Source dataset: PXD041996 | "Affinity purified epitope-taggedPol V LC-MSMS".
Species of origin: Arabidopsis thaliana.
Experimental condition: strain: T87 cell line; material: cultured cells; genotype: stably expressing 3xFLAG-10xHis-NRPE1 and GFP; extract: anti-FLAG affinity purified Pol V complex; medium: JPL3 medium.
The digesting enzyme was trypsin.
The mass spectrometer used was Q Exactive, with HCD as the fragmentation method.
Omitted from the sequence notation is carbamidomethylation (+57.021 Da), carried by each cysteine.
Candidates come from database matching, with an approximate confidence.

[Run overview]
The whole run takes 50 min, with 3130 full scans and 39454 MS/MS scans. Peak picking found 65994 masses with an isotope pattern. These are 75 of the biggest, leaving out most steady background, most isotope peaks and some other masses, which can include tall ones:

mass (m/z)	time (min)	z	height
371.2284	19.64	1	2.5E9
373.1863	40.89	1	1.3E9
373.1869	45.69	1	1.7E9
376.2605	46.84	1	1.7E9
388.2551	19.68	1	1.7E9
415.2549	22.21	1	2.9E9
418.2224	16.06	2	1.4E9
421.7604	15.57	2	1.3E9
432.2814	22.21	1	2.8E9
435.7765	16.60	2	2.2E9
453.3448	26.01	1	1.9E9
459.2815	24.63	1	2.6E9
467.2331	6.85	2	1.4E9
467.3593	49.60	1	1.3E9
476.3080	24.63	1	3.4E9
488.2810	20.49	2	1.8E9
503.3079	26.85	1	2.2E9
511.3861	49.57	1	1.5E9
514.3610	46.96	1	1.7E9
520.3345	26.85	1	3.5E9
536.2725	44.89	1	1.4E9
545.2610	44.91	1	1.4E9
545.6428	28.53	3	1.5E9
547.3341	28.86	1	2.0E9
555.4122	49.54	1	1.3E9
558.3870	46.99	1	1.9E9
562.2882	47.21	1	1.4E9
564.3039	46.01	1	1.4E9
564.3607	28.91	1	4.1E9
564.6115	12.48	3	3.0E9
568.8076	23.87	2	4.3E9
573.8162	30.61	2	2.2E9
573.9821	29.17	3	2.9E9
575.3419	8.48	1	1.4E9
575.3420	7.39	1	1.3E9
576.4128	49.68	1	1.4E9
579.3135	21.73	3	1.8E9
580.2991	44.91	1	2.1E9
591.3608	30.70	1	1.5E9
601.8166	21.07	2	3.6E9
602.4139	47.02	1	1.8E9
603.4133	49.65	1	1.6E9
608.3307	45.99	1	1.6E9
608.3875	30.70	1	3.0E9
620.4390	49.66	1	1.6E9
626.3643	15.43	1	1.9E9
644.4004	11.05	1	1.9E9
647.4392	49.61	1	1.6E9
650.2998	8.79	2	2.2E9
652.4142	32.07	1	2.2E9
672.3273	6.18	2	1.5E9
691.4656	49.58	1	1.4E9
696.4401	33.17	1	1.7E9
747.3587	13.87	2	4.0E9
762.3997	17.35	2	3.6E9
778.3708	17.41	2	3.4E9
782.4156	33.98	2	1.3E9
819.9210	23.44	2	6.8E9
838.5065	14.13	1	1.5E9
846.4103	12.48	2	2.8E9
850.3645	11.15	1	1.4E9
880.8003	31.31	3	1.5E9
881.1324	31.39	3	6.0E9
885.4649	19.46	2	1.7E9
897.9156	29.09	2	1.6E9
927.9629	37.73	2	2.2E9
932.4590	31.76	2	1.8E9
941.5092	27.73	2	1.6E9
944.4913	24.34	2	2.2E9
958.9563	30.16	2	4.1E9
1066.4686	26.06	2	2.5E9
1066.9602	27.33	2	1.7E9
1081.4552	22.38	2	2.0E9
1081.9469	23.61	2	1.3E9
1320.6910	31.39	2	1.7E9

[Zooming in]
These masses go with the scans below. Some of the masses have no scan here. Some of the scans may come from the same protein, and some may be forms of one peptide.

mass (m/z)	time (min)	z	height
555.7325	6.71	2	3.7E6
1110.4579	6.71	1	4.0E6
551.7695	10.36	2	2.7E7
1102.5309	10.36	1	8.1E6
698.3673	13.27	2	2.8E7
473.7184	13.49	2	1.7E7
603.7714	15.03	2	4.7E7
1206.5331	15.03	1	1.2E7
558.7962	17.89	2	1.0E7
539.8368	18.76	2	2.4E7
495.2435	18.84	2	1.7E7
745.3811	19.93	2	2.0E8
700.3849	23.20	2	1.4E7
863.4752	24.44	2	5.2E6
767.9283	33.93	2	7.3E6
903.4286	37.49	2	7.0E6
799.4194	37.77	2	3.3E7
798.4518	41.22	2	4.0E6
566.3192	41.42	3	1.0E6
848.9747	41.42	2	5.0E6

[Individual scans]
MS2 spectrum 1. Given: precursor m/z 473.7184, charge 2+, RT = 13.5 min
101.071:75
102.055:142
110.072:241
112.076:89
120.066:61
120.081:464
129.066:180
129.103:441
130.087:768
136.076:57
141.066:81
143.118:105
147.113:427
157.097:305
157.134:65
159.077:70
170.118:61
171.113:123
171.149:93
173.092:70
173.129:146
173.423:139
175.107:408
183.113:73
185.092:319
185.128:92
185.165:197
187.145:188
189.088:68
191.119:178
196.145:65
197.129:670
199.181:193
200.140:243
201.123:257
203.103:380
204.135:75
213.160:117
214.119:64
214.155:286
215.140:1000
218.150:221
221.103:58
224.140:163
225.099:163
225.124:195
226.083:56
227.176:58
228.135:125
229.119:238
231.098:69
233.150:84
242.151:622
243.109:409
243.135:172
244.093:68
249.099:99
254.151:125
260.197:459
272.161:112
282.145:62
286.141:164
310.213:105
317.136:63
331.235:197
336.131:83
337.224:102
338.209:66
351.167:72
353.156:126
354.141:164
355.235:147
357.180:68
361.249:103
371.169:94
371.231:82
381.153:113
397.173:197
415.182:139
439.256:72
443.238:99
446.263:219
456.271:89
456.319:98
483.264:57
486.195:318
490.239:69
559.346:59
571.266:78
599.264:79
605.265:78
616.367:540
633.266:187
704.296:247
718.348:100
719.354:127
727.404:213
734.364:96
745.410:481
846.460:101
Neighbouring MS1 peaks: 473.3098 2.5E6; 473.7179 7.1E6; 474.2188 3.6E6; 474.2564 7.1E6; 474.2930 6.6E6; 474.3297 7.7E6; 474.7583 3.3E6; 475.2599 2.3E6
What each peak is:
| m/z | ion |
|---|---|
| 101.071 | imm Q |
| 102.055 | a1 |
| 110.072 | imm H |
| 120.081 | imm F |
| 215.140 | a2 |
| 225.099 | y2-18 |
| 225.124 | b2-18 |
| 243.109 | y2 |
| 243.135 | b2 |
| 317.136 | y5(2+) |
| 353.156 | y3-18 |
| 354.141 | y3-17 |
| 371.169 | y3 |
| 381.153 | int. DQH |
| 486.195 | y4 |
| 633.266 | y5 |
| 704.296 | y6 |
Match: EIAFDQHS
Reliability: fair
Source protein: Chaperonin 60 subunit alpha 1, chloroplastic (CPN60A1, P21238), if the peptide is right

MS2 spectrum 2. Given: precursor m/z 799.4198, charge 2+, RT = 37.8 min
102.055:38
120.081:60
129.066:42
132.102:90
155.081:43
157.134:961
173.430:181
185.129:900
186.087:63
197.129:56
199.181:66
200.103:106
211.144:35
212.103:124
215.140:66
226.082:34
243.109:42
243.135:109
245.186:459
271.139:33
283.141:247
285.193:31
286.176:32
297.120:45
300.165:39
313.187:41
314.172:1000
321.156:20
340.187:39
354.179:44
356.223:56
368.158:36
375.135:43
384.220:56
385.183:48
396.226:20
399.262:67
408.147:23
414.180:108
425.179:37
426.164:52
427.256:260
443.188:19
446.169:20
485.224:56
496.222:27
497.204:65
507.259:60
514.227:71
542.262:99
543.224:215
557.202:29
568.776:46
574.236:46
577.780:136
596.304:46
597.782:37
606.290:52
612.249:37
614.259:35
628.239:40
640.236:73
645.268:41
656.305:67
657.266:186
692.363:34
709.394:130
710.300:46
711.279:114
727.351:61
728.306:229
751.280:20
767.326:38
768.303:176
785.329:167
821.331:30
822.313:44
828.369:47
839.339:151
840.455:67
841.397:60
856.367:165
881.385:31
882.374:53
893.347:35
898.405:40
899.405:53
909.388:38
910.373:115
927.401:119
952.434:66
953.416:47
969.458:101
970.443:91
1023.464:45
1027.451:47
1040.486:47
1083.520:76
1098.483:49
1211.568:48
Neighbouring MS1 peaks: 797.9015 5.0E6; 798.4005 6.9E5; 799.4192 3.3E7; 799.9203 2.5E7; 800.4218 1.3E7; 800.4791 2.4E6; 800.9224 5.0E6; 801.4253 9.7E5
What each peak is:
| m/z | ion |
|---|---|
| 102.055 | imm E |
| 129.066 | int. AG |
| 132.102 | y1 |
| 157.134 | a2 |
| 185.129 | b2 |
| 186.087 | int. NA |
| 200.103 | int. AGA |
| 211.144 | int. LP |
| 212.103 | int. PN |
| 215.140 | int. IE-28 |
| 243.109 | int. NAG |
| 243.135 | int. IE |
| 245.186 | y2 |
| 271.139 | int. AGAA |
| 283.141 | int. PNA |
| 286.176 | a3 |
| 313.187 | int. GAAL |
| 314.172 | b3 |
| 340.187 | int. ELP |
| 375.135 | int. MEN |
| 396.226 | int. LPNA |
| 399.262 | a4 |
| 414.180 | int. PNAM |
| 427.256 | b4 |
| 446.169 | int. NAME |
| 543.224 | int. PNAME |
| 657.266 | int. PNAMEN |
| 692.363 | b7-17 |
| 709.394 | b7 |
| 1083.520 | b10 |
| 1211.568 | b12 |
Match: AIELPNAMENAGAALI
Reliability: firm
Source protein: Chaperonin 60 subunit alpha 1, chloroplastic (CPN60A1, P21238)

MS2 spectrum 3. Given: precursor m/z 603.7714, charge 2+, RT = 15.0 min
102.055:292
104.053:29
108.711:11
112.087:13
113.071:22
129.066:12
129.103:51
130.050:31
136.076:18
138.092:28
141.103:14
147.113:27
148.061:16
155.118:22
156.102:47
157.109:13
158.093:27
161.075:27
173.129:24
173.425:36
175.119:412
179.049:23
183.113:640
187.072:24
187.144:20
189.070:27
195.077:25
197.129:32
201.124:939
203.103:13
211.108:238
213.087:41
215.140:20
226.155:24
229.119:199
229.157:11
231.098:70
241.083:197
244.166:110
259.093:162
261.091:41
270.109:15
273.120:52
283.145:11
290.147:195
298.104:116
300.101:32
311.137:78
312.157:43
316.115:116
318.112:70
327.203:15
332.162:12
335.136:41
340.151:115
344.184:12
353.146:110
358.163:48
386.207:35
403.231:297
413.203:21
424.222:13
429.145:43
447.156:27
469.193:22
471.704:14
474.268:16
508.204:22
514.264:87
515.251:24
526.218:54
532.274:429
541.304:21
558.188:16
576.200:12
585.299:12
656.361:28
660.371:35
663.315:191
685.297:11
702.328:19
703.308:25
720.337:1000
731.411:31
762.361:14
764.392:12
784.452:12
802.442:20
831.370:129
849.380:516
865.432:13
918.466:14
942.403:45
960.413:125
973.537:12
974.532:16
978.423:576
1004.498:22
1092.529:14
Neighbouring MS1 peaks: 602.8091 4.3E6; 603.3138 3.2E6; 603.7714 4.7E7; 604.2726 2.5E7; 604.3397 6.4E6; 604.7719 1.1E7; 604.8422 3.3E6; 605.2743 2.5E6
What each peak is:
| m/z | ion |
|---|---|
| 102.055 | a1 |
| 104.053 | imm M |
| 112.087 | imm R-17 |
| 157.109 | y1-18 |
| 158.093 | y1-17 |
| 161.075 | int. GM-28 |
| 175.119 | y1 |
| 187.072 | int. EG |
| 189.070 | int. GM |
| 201.124 | a2 |
| 211.108 | b2-18 |
| 229.119 | b2 |
| 231.098 | int. EE-28 |
| 241.083 | int. EE-18 |
| 259.093 | int. EE |
| 261.091 | int. ME |
| 273.120 | y2-17 |
| 290.147 | y2 |
| 298.104 | int. EEG-18 |
| 300.101 | int. EGM-18 |
| 316.115 | int. EEG |
| 318.112 | int. EGM |
| 332.162 | y5(2+) |
| 340.151 | b3-18 |
| 358.163 | b3 |
| 386.207 | y3-17 |
| 403.231 | y3 |
| 447.156 | int. EEGM |
| 469.193 | b4-18 |
| 514.264 | y4-18 |
| 515.251 | y4-17 |
| 526.218 | b5-18 |
| 532.274 | y4 |
| 663.315 | y5 |
| 702.328 | y6-18 |
| 703.308 | y6-17 |
| 720.337 | y6 |
| 831.370 | y7-18 |
| 849.380 | y7 |
| 960.413 | y8-18 |
| 978.423 | y8 |
Match: EVEEGMEIDR
Reliability: firm
Source protein: Chaperonin 60 subunit alpha 1, chloroplastic (CPN60A1, P21238)

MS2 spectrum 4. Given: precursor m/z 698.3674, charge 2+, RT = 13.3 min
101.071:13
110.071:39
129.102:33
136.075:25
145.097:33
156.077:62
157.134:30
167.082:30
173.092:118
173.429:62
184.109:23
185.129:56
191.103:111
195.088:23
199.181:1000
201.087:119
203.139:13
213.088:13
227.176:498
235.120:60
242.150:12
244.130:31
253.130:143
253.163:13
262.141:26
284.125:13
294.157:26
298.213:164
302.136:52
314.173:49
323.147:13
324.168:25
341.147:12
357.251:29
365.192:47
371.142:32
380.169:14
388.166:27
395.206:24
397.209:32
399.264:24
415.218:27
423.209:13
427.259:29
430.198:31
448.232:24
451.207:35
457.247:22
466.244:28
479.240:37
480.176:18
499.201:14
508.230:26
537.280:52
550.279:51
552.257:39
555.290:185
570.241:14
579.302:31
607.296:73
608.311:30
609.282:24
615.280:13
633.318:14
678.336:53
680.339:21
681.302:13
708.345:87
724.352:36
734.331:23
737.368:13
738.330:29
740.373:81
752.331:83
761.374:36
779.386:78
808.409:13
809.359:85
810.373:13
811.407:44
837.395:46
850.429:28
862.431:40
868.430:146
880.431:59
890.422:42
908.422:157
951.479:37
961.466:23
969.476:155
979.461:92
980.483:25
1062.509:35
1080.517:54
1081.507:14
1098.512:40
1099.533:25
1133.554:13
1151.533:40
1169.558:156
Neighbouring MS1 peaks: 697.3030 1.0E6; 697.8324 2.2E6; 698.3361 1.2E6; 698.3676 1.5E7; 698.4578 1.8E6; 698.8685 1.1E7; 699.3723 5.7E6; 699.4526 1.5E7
What each peak is:
| m/z | ion |
|---|---|
| 101.071 | imm Q |
| 110.071 | imm H |
| 157.134 | int. IA-28 |
| 173.092 | y2-18 |
| 185.129 | int. IA |
| 191.103 | y2 |
| 195.088 | int. HG |
| 199.181 | a2 |
| 201.087 | int. AE |
| 227.176 | b2 |
| 244.130 | y3-18 |
| 262.141 | y3 |
| 284.125 | int. AET-18 |
| 294.157 | int. HGV |
| 298.213 | b3 |
| 302.136 | int. AET |
| 314.173 | int. IAE |
| 323.147 | int. GQH |
| 365.192 | int. HGVA |
| 380.169 | int. GQHG |
| 399.264 | a4 |
| 415.218 | int. IAET |
| 427.259 | b4 |
| 537.280 | y6-18 |
| 555.290 | y6 |
| 740.373 | y8 |
| 811.407 | y9 |
| 868.430 | y10 |
| 969.476 | y11 |
| 1080.517 | y12-18 |
| 1098.512 | y12 |
| 1169.558 | y13 |
Match: IIAETGAGQHGVATA
Reliability: firm
Source protein: Tryptophan synthase beta chain 1, chloroplastic (TSB1, P14671) (or a close relative)

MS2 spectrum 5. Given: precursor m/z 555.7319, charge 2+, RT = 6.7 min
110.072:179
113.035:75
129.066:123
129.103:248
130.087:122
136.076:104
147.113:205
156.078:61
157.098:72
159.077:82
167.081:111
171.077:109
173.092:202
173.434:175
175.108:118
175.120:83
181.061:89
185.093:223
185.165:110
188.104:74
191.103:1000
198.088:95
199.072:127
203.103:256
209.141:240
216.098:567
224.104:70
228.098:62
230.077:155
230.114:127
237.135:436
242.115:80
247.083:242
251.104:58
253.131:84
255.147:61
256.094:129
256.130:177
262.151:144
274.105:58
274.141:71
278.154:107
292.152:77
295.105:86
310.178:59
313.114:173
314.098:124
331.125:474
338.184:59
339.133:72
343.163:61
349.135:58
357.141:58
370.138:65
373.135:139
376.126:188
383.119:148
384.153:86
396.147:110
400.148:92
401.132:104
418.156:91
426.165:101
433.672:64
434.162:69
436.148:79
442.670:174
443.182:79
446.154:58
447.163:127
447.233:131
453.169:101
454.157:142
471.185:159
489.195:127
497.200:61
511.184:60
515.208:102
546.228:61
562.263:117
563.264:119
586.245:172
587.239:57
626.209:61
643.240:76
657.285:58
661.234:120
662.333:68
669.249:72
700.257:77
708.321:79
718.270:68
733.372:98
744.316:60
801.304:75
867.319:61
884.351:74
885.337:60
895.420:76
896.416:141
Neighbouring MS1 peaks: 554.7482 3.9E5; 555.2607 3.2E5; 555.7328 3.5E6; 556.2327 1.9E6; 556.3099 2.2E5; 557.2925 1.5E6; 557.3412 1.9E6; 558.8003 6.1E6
What each peak is:
| m/z | ion |
|---|---|
| 173.092 | y2-18 |
| 188.104 | a2 |
| 191.103 | y2 |
| 198.088 | b2-18 |
| 199.072 | b2-17 |
| 216.098 | b2 |
| 230.077 | int. GDG |
| 256.094 | int. DSA-18 |
| 274.105 | int. DSA |
| 274.141 | y3-18 |
| 292.152 | y3 |
| 313.114 | b3-18 |
| 314.098 | b3-17 |
| 331.125 | b3 |
| 400.148 | b4-18 |
| 401.132 | b4-17 |
| 418.156 | b4 |
| 471.185 | b5-18 |
| 489.195 | b5 |
| 643.240 | b7-18 |
| 700.257 | b8-18 |
| 718.270 | b8 |
| 801.304 | b9-18 |
Match: TNDSAGDGTTTA
Reliability: firm
Source protein: Chaperonin 60 subunit alpha 1, chloroplastic (CPN60A1, P21238)

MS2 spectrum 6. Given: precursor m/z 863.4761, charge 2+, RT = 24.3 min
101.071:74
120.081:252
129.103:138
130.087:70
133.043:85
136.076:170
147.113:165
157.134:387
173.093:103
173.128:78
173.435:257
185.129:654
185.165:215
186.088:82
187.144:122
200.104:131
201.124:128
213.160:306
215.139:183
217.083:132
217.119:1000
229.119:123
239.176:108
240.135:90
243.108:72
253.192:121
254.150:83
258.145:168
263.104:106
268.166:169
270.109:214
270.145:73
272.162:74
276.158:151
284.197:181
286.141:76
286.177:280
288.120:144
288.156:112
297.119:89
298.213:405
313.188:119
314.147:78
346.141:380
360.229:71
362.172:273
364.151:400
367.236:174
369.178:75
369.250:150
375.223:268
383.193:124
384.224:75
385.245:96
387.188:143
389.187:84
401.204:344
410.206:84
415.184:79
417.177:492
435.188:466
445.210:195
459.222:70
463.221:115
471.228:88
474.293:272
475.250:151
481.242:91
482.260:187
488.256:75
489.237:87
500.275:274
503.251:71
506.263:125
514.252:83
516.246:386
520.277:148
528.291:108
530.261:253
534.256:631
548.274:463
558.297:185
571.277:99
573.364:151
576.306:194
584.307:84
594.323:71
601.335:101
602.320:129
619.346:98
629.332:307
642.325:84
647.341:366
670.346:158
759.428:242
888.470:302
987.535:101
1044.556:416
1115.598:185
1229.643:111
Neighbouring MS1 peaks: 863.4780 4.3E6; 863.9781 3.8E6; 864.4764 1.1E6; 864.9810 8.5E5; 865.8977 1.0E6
What each peak is:
| m/z | ion |
|---|---|
| 101.071 | imm Q |
| 129.103 | y1-18 |
| 130.087 | y1-17 |
| 147.113 | y1 |
| 157.134 | a2 |
| 185.129 | b2 |
| 243.108 | int. NAG |
| 258.145 | y2-18 |
| 276.158 | y2 |
| 286.141 | int. GVE |
| 298.213 | b3 |
| 313.188 | int. IAQ |
| 314.147 | int. AQN |
| 369.250 | b4 |
| 375.223 | y3 |
| 415.184 | int. VEGE |
| 474.293 | y4 |
| 558.297 | y11(2+) |
| 573.364 | y5 |
| 594.323 | b6-17 |
| 670.346 | y13-18(2+) |
| 759.428 | y7 |
| 888.470 | y8 |
| 987.535 | y9 |
| 1044.556 | y10 |
| 1115.598 | y11 |
| 1229.643 | y12 |
Match: ALIAQNAGVEGEVVVEK
Reliability: firm
Source protein: Chaperonin 60 subunit alpha 1, chloroplastic (CPN60A1, P21238)

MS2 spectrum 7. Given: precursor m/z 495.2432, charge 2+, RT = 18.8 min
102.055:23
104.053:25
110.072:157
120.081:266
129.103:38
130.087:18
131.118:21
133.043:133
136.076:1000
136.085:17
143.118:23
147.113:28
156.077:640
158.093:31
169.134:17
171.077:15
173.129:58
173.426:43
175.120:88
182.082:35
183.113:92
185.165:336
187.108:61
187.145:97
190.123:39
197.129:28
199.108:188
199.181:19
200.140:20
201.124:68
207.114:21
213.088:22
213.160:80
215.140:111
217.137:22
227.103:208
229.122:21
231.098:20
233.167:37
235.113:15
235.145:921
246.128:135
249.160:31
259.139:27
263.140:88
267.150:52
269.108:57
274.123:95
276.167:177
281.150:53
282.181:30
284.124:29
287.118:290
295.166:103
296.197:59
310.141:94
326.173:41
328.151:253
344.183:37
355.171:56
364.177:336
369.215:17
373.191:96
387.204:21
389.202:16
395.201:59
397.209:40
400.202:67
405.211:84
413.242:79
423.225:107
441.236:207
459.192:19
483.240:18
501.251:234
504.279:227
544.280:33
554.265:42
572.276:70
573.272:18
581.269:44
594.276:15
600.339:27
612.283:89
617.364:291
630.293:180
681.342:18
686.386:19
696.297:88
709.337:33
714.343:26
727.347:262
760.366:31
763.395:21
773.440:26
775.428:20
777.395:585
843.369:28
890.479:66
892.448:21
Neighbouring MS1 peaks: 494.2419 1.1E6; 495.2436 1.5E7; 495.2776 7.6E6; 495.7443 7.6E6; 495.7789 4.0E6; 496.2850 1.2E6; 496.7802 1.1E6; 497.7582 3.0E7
What each peak is:
| m/z | ion |
|---|---|
| 102.055 | imm E |
| 104.053 | imm M |
| 110.072 | imm H |
| 136.076 | imm Y |
| 156.077 | y1 |
| 169.134 | int. VP-28 |
| 187.145 | int. TL-28 |
| 197.129 | int. VP |
| 199.108 | int. PE-28 |
| 213.088 | int. ET-18 |
| 215.140 | int. TL |
| 227.103 | int. PE |
| 231.098 | int. ET |
| 235.145 | a2 |
| 263.140 | b2 |
| 269.108 | y2-18 |
| 287.118 | y2 |
| 310.141 | int. PET-18 |
| 326.173 | int. VPE |
| 328.151 | int. PET |
| 344.183 | int. ETL |
| 355.171 | y6-18(2+) |
| 364.177 | y6(2+) |
| 400.202 | y3 |
| 441.236 | int. PETL |
| 483.240 | y4-18 |
| 501.251 | y4 |
| 572.276 | b5-18 |
| 612.283 | y5-18 |
| 630.293 | y5 |
| 709.337 | y6-18 |
| 727.347 | y6 |
Match: YVPETLMH
Reliability: firm
Source protein: Tryptophan synthase beta chain 1, chloroplastic (TSB1, P14671) (or a close relative)

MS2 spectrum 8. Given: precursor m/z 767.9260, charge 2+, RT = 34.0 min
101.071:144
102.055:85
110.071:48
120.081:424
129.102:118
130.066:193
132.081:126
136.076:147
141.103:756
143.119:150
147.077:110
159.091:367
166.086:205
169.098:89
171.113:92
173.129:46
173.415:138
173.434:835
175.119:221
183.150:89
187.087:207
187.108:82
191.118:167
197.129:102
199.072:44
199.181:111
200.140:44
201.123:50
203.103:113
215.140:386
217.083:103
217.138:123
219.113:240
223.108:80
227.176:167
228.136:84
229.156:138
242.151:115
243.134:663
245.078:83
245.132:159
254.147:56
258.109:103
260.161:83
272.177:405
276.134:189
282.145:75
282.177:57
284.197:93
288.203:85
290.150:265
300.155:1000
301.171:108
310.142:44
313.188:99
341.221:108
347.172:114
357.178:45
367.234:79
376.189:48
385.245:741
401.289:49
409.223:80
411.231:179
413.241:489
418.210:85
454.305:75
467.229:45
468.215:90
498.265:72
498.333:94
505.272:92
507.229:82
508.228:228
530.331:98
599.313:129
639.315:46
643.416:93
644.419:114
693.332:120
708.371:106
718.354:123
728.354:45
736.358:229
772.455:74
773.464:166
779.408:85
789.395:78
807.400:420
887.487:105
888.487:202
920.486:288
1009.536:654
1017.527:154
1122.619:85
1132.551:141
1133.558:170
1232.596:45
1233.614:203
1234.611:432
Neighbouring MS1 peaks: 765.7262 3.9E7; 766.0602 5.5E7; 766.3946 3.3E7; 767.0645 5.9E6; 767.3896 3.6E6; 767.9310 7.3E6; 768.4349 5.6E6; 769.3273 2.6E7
What each peak is:
| m/z | ion |
|---|---|
| 102.055 | imm E |
| 110.071 | imm H |
| 215.140 | a2 |
| 243.134 | b2 |
| 282.145 | b3-18 |
| 284.197 | int. GII |
| 300.155 | b3 |
| 385.245 | a4 |
| 411.231 | y4 |
| 413.241 | b4 |
| 498.265 | y5 |
| 505.272 | y10(2+) |
| 599.313 | y6 |
| 728.354 | y7 |
| 1009.536 | y10 |
| 1122.619 | y11 |
Match: LEGIIPALETSHALA
Reliability: good
Source protein: Tryptophan synthase beta chain 1, chloroplastic (TSB1, P14671) (or a close relative)

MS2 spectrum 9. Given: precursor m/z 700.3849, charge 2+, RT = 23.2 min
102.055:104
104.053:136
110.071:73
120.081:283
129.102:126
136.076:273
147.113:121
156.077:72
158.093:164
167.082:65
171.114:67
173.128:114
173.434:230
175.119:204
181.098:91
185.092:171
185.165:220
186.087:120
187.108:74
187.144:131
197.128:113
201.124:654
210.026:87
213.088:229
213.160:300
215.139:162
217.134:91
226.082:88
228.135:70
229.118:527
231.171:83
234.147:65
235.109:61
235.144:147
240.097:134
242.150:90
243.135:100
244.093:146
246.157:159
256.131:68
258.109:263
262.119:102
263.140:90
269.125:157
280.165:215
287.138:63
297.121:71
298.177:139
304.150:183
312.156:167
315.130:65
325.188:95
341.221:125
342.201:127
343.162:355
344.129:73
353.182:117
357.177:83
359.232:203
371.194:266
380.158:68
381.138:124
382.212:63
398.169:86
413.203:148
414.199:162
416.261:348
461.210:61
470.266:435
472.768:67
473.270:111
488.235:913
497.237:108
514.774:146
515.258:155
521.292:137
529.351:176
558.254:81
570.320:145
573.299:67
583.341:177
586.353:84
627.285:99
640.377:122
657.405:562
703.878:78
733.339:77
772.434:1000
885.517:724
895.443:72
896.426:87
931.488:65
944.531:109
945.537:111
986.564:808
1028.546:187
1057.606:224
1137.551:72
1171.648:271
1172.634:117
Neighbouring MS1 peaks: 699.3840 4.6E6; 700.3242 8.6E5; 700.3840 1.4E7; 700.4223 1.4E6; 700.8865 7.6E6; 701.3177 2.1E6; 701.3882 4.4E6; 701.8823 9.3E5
What each peak is:
| m/z | ion |
|---|---|
| 102.055 | imm E |
| 158.093 | y1-17 |
| 175.119 | y1 |
| 201.124 | a2 |
| 229.118 | b2 |
| 242.150 | int. GIA |
| 246.157 | y2 |
| 269.125 | int. NAT-18 |
| 287.138 | int. NAT |
| 297.121 | int. ENA-18 |
| 315.130 | int. ENA |
| 343.162 | b3 |
| 357.177 | int. IDQ |
| 414.199 | b4 |
| 416.261 | y4 |
| 470.266 | int. IDQL |
| 497.237 | b5-18 |
| 529.351 | y5 |
| 640.377 | y6-17 |
| 657.405 | y6 |
| 772.434 | y7 |
| 885.517 | y8 |
| 986.564 | y9 |
| 1057.606 | y10 |
| 1171.648 | y11 |
Match: VENATIDQLGIAR
Reliability: firm
Source protein: Chaperonin 60 subunit alpha 1, chloroplastic (CPN60A1, P21238)

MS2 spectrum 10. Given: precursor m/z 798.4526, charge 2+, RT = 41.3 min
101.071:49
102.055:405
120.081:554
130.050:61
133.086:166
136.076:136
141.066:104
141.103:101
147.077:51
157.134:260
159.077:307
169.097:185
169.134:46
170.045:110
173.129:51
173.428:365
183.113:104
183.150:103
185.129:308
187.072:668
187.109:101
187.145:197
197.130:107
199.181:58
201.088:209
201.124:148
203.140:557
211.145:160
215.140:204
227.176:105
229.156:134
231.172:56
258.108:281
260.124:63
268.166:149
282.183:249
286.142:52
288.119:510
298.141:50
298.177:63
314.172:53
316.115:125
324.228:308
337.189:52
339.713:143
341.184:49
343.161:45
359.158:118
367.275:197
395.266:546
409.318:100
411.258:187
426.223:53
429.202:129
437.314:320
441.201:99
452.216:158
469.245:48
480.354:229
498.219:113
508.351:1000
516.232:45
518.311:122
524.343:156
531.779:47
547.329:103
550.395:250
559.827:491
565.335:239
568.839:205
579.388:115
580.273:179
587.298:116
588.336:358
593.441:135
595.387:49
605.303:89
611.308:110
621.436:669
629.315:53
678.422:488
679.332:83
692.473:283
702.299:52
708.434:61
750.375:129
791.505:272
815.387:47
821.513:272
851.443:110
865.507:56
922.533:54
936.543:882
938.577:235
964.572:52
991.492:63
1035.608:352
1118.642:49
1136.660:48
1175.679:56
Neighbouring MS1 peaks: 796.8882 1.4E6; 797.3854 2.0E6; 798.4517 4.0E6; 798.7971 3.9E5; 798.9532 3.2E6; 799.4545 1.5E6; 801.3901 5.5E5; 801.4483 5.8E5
What each peak is:
| m/z | ion |
|---|---|
| 102.055 | imm E |
| 141.103 | a2 |
| 169.097 | b2 |
| 185.129 | y2-18 |
| 203.140 | y2 |
| 258.108 | int. GEA |
| 282.183 | b3 |
| 288.119 | int. TGE |
| 314.172 | int. IAE |
| 316.115 | int. AED |
| 324.228 | int. PLL |
| 359.158 | int. TGEA |
| 367.275 | a4 |
| 395.266 | b4 |
| 429.202 | int. IAED |
| 437.314 | int. PLLI |
| 480.354 | a5 |
| 508.351 | b5 |
| 550.395 | int. PLLII |
| 593.441 | a6 |
| 621.436 | b6 |
| 692.473 | b7 |
| 821.513 | b8 |
| 936.543 | b9 |
| 1035.608 | b10 |
| 1118.642 | b11-18 |
| 1136.660 | b11 |
| 1175.679 | b12-18 |
Match: APLLIIAEDVTGEALA
Reliability: firm
Source protein: Chaperonin 60 subunit alpha 1, chloroplastic (CPN60A1, P21238)

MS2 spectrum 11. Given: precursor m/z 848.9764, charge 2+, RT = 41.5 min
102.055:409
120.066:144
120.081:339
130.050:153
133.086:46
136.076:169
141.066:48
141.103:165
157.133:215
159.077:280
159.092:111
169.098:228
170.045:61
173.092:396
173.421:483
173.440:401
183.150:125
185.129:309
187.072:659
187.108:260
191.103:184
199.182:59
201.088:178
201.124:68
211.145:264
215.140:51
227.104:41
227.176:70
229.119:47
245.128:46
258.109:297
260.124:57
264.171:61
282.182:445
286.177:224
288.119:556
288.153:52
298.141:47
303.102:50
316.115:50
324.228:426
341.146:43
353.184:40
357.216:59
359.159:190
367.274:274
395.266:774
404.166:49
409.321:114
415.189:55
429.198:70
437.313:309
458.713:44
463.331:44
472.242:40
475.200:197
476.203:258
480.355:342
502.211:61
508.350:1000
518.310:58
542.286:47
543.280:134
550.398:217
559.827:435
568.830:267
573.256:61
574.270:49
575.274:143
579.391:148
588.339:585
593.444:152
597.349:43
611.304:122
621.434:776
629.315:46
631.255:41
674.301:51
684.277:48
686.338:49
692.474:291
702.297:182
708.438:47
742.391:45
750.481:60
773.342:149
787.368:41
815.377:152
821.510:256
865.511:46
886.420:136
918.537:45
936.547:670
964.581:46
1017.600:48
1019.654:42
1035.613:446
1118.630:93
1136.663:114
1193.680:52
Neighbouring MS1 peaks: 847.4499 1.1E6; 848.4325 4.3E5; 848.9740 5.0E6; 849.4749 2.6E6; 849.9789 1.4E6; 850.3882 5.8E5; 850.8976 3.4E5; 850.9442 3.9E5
Against scan 10, the neutral mass is about 101.05 Da heavier. Shared peaks include scan 10's b4, b5, b6, b7, b8, b9, b10 and b11.
What each peak is:
| m/z | ion |
|---|---|
| 102.055 | y1-18 |
| 120.066 | y1 |
| 141.103 | a2 |
| 169.098 | b2 |
| 173.092 | y2-18 |
| 191.103 | y2 |
| 258.109 | int. GEA |
| 264.171 | b3-18 |
| 282.182 | b3 |
| 286.177 | y3-18 |
| 288.119 | int. TGE |
| 316.115 | int. AED |
| 324.228 | int. PLL |
| 357.216 | y4-18 |
| 359.159 | int. TGEA |
| 367.274 | a4 |
| 395.266 | b4 |
| 429.198 | int. IAED |
| 437.313 | int. PLLI |
| 480.355 | a5 |
| 508.350 | b5 |
| 543.280 | y6-18 |
| 550.398 | int. PLLII |
| 593.444 | a6 |
| 621.434 | b6 |
| 692.474 | b7 |
| 821.510 | b8 |
| 918.537 | b9-18 |
| 936.547 | b9 |
| 1017.600 | b10-18 |
| 1035.613 | b10 |
| 1136.663 | b11 |
| 1193.680 | b12 |
Match: APLLIIAEDVTGEALAT
Reliability: firm
Source protein: Chaperonin 60 subunit alpha 1, chloroplastic (CPN60A1, P21238)

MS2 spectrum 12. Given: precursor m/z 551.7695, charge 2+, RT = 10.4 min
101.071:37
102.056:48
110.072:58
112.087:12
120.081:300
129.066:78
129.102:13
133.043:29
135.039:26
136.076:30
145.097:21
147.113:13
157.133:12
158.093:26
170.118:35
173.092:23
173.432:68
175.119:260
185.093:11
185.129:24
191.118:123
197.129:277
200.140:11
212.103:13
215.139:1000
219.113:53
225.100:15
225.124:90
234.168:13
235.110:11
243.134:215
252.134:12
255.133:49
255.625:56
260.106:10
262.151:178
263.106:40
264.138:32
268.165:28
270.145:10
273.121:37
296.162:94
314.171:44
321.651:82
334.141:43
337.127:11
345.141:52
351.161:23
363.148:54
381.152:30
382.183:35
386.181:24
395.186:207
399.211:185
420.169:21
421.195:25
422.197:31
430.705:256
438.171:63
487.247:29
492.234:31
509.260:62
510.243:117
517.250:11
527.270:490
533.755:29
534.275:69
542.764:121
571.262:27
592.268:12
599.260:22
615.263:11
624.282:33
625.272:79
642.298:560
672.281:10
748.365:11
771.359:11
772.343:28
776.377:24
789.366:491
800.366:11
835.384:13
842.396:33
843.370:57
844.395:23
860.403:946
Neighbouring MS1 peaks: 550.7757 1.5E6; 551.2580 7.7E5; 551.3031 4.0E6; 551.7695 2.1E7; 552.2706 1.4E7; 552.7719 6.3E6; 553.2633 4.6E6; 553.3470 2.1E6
What each peak is:
| m/z | ion |
|---|---|
| 101.071 | imm Q |
| 102.056 | a1 |
| 110.072 | imm H |
| 112.087 | imm R-17 |
| 120.081 | imm F |
| 157.133 | int. IA-28 |
| 158.093 | y1-17 |
| 175.119 | y1 |
| 185.129 | int. IA |
| 191.118 | int. AF-28 |
| 215.139 | a2 |
| 219.113 | int. AF |
| 225.100 | int. HS |
| 225.124 | b2-18 |
| 243.134 | b2 |
| 255.133 | y4-18(2+) |
| 255.625 | y4-17(2+) |
| 262.151 | y2 |
| 264.138 | y4(2+) |
| 296.162 | b3-18 |
| 314.171 | b3 |
| 321.651 | y5(2+) |
| 334.141 | int. AFD |
| 381.152 | int. DQH |
| 382.183 | y3-17 |
| 386.181 | y6-18(2+) |
| 395.186 | y6(2+) |
| 399.211 | y3 |
| 421.195 | b7(2+) |
| 430.705 | y7(2+) |
| 487.247 | y8(2+) |
| 509.260 | y4-18 |
| 510.243 | y4-17 |
| 527.270 | y4 |
| 542.764 | prec-18(2+) |
| 624.282 | y5-18 |
| 625.272 | y5-17 |
| 642.298 | y5 |
| 771.359 | y6-18 |
| 772.343 | y6-17 |
| 789.366 | y6 |
| 842.396 | y7-18 |
| 843.370 | y7-17 |
| 860.403 | y7 |
Match: EIAFDQHSR
Reliability: firm
Source protein: Chaperonin 60 subunit alpha 1, chloroplastic (CPN60A1, P21238)

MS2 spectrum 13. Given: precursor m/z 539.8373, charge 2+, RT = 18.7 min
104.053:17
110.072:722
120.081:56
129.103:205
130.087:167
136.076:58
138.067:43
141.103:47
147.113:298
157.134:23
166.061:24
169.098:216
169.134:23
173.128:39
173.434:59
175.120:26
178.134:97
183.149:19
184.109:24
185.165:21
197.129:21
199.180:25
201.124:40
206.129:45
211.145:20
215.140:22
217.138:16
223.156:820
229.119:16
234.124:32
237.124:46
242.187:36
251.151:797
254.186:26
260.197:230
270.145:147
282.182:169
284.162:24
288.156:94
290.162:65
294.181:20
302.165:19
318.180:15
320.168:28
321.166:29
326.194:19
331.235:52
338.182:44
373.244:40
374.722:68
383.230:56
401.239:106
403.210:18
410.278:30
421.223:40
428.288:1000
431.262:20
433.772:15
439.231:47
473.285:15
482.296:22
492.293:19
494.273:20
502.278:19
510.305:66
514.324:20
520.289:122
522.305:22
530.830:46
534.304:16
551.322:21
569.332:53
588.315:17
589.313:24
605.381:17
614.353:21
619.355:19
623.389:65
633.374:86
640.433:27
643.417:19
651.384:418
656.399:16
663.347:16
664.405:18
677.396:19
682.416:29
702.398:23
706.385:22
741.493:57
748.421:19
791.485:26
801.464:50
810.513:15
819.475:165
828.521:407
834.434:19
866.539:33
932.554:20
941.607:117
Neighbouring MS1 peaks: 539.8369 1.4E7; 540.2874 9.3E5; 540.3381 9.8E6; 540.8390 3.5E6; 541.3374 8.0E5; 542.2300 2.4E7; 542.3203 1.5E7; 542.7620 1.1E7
What each peak is:
| m/z | ion |
|---|---|
| 110.072 | imm H |
| 129.103 | y1-18 |
| 130.087 | y1-17 |
| 141.103 | int. PA-28 |
| 147.113 | y1 |
| 169.098 | int. PA |
| 173.128 | int. LS-28 |
| 183.149 | int. IP-28 |
| 201.124 | int. LS |
| 211.145 | int. IP |
| 223.156 | a2 |
| 242.187 | y2-18 |
| 251.151 | b2 |
| 260.197 | y2 |
| 270.145 | int. STV-18 |
| 282.182 | int. IPA |
| 288.156 | int. STV |
| 326.194 | b6(2+) |
| 331.235 | y3 |
| 338.182 | b3 |
| 374.722 | b7(2+) |
| 401.239 | b8-18(2+) |
| 410.278 | y4-18 |
| 421.223 | b4-18 |
| 428.288 | y4 |
| 439.231 | b4 |
| 520.289 | b5-18 |
| 530.830 | prec-18(2+) |
| 623.389 | a6 |
| 633.374 | b6-18 |
| 651.384 | b6 |
| 741.493 | y7 |
| 801.464 | b8-18 |
| 810.513 | y8-18 |
| 819.475 | b8 |
| 828.521 | y8 |
| 932.554 | b9 |
| 941.607 | y9 |
Match: HLSTVIPAIK
Reliability: firm
Source protein: Chaperonin 60 subunit alpha 1, chloroplastic (CPN60A1, P21238)

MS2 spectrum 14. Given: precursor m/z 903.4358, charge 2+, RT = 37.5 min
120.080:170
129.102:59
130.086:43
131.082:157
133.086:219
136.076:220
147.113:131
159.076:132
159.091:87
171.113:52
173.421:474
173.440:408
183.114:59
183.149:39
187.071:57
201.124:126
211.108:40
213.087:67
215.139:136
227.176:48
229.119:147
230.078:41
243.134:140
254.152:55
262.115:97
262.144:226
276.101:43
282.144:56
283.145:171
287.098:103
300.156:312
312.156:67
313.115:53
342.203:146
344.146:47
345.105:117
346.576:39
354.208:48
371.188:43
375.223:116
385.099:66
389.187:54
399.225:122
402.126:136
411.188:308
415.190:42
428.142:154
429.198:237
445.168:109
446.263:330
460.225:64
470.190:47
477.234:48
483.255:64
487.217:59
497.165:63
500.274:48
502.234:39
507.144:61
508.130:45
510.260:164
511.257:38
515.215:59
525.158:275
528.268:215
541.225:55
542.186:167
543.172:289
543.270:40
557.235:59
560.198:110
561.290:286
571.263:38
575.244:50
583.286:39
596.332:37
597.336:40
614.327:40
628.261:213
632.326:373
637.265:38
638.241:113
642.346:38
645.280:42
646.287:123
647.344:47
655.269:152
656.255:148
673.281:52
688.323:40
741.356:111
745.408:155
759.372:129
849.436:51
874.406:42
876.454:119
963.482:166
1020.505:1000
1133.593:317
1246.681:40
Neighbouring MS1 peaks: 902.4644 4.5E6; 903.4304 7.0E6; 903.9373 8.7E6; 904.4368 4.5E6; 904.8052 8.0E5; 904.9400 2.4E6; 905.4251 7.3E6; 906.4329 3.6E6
What each peak is:
| m/z | ion |
|---|---|
| 129.102 | y1-18 |
| 130.086 | y1-17 |
| 131.082 | a2 |
| 147.113 | y1 |
| 159.076 | b2 |
| 262.144 | y2 |
| 276.101 | int. GSM |
| 287.098 | int. GND |
| 300.156 | int. IAD |
| 313.115 | b4-17 |
| 342.203 | int. DLI |
| 344.146 | int. DDL |
| 345.105 | int. NDD |
| 375.223 | y3 |
| 389.187 | int. IGSM |
| 399.225 | int. DLIG |
| 402.126 | int. GNDD |
| 428.142 | b5-17 |
| 445.168 | b5 |
| 446.263 | y4 |
| 542.186 | b6-18 |
| 543.172 | b6-17 |
| 543.270 | y5-18 |
| 560.198 | b6 |
| 561.290 | y5 |
| 632.326 | y6 |
| 655.269 | b7-18 |
| 656.255 | b7-17 |
| 673.281 | b7 |
| 745.408 | y7 |
| 876.454 | y8 |
| 963.482 | y9 |
| 1020.505 | y10 |
| 1133.593 | y11 |
| 1246.681 | y12 |
Match: SAGNDDLIGSMIADAIDK
Reliability: firm
Source protein: Chaperonin 60 subunit alpha 1, chloroplastic (CPN60A1, P21238)

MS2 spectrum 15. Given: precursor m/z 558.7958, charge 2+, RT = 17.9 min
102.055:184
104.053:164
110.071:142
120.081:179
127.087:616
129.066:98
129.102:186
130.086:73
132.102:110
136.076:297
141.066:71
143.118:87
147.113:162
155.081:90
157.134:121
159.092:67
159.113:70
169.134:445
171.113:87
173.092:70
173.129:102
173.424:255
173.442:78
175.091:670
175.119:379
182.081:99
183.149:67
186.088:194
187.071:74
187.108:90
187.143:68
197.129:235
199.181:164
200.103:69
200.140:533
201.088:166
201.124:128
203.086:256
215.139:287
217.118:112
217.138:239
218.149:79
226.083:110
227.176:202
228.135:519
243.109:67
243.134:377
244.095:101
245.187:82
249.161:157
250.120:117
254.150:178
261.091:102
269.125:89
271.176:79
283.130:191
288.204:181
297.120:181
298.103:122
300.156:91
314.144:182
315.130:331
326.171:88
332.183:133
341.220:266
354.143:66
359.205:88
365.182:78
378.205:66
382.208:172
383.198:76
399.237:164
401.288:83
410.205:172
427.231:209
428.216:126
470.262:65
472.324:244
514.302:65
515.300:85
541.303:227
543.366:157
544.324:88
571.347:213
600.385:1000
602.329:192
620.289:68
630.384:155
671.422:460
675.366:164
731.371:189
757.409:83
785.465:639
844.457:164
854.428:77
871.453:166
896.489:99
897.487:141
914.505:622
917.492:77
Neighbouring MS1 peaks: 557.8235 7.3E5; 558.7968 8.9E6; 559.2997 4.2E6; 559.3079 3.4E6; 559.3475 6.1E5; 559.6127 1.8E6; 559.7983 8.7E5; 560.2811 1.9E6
What each peak is:
| m/z | ion |
|---|---|
| 102.055 | imm E |
| 104.053 | imm M |
| 175.091 | a2 |
| 175.119 | y1 |
| 200.103 | int. AGA |
| 203.086 | b2 |
| 243.109 | int. NAG |
| 271.176 | y2-17 |
| 288.204 | y2 |
| 297.120 | int. ENA-18 |
| 315.130 | int. ENA |
| 401.288 | y3 |
| 472.324 | y4 |
| 543.366 | y5 |
| 600.385 | y6 |
| 671.422 | y7 |
| 785.465 | y8 |
| 896.489 | y9-18 |
| 897.487 | y9-17 |
| 914.505 | y9 |
Match: AMENAGAALIR
Reliability: firm
Source protein: Chaperonin 60 subunit alpha 1, chloroplastic (CPN60A1, P21238)

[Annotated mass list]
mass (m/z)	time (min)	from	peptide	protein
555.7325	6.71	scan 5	TNDSAGDGTTTA	CPN60A1
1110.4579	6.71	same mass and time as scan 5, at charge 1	TNDSAGDGTTTA	CPN60A1
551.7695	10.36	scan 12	EIAFDQHSR	CPN60A1
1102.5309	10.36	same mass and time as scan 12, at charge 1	EIAFDQHSR	CPN60A1
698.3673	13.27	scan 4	IIAETGAGQHGVATA	TSB1 (or a close relative)
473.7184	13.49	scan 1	EIAFDQHS (uncertain)	CPN60A1, if the peptide is right
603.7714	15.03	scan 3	EVEEGMEIDR	CPN60A1
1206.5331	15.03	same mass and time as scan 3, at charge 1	EVEEGMEIDR	CPN60A1
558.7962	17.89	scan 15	AMENAGAALIR	CPN60A1
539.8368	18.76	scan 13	HLSTVIPAIK	CPN60A1
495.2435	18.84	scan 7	YVPETLMH	TSB1 (or a close relative)
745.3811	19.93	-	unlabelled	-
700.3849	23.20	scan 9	VENATIDQLGIAR	CPN60A1
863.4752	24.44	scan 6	ALIAQNAGVEGEVVVEK	CPN60A1
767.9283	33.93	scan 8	LEGIIPALETSHALA	TSB1 (or a close relative)
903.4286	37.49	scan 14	SAGNDDLIGSMIADAIDK	CPN60A1
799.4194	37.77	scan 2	AIELPNAMENAGAALI	CPN60A1
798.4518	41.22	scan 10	APLLIIAEDVTGEALA	CPN60A1
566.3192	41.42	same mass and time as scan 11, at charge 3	APLLIIAEDVTGEALAT	CPN60A1
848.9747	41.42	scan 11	APLLIIAEDVTGEALAT	CPN60A1

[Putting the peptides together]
- Scans 2, 3, 5, 6, 9, 10, 11, 12, 13, 14 and 15: 11 peptides of Chaperonin 60 subunit alpha 1, chloroplastic (CPN60A1, P21238). These scans cover residues 50-58, 103-119, 125-136, 195-212, 232-241, 289-305, 353-365, 465-474 and 498-514 of its 586 residues. Scan 1 may belong here too.
- Scans 4, 7 and 8: 3 peptides of Tryptophan synthase beta chain 1, chloroplastic (TSB1, P14671). These scans cover residues 88-95, 184-198 and 420-434 of its 470 residues. Each could also come from a close relative.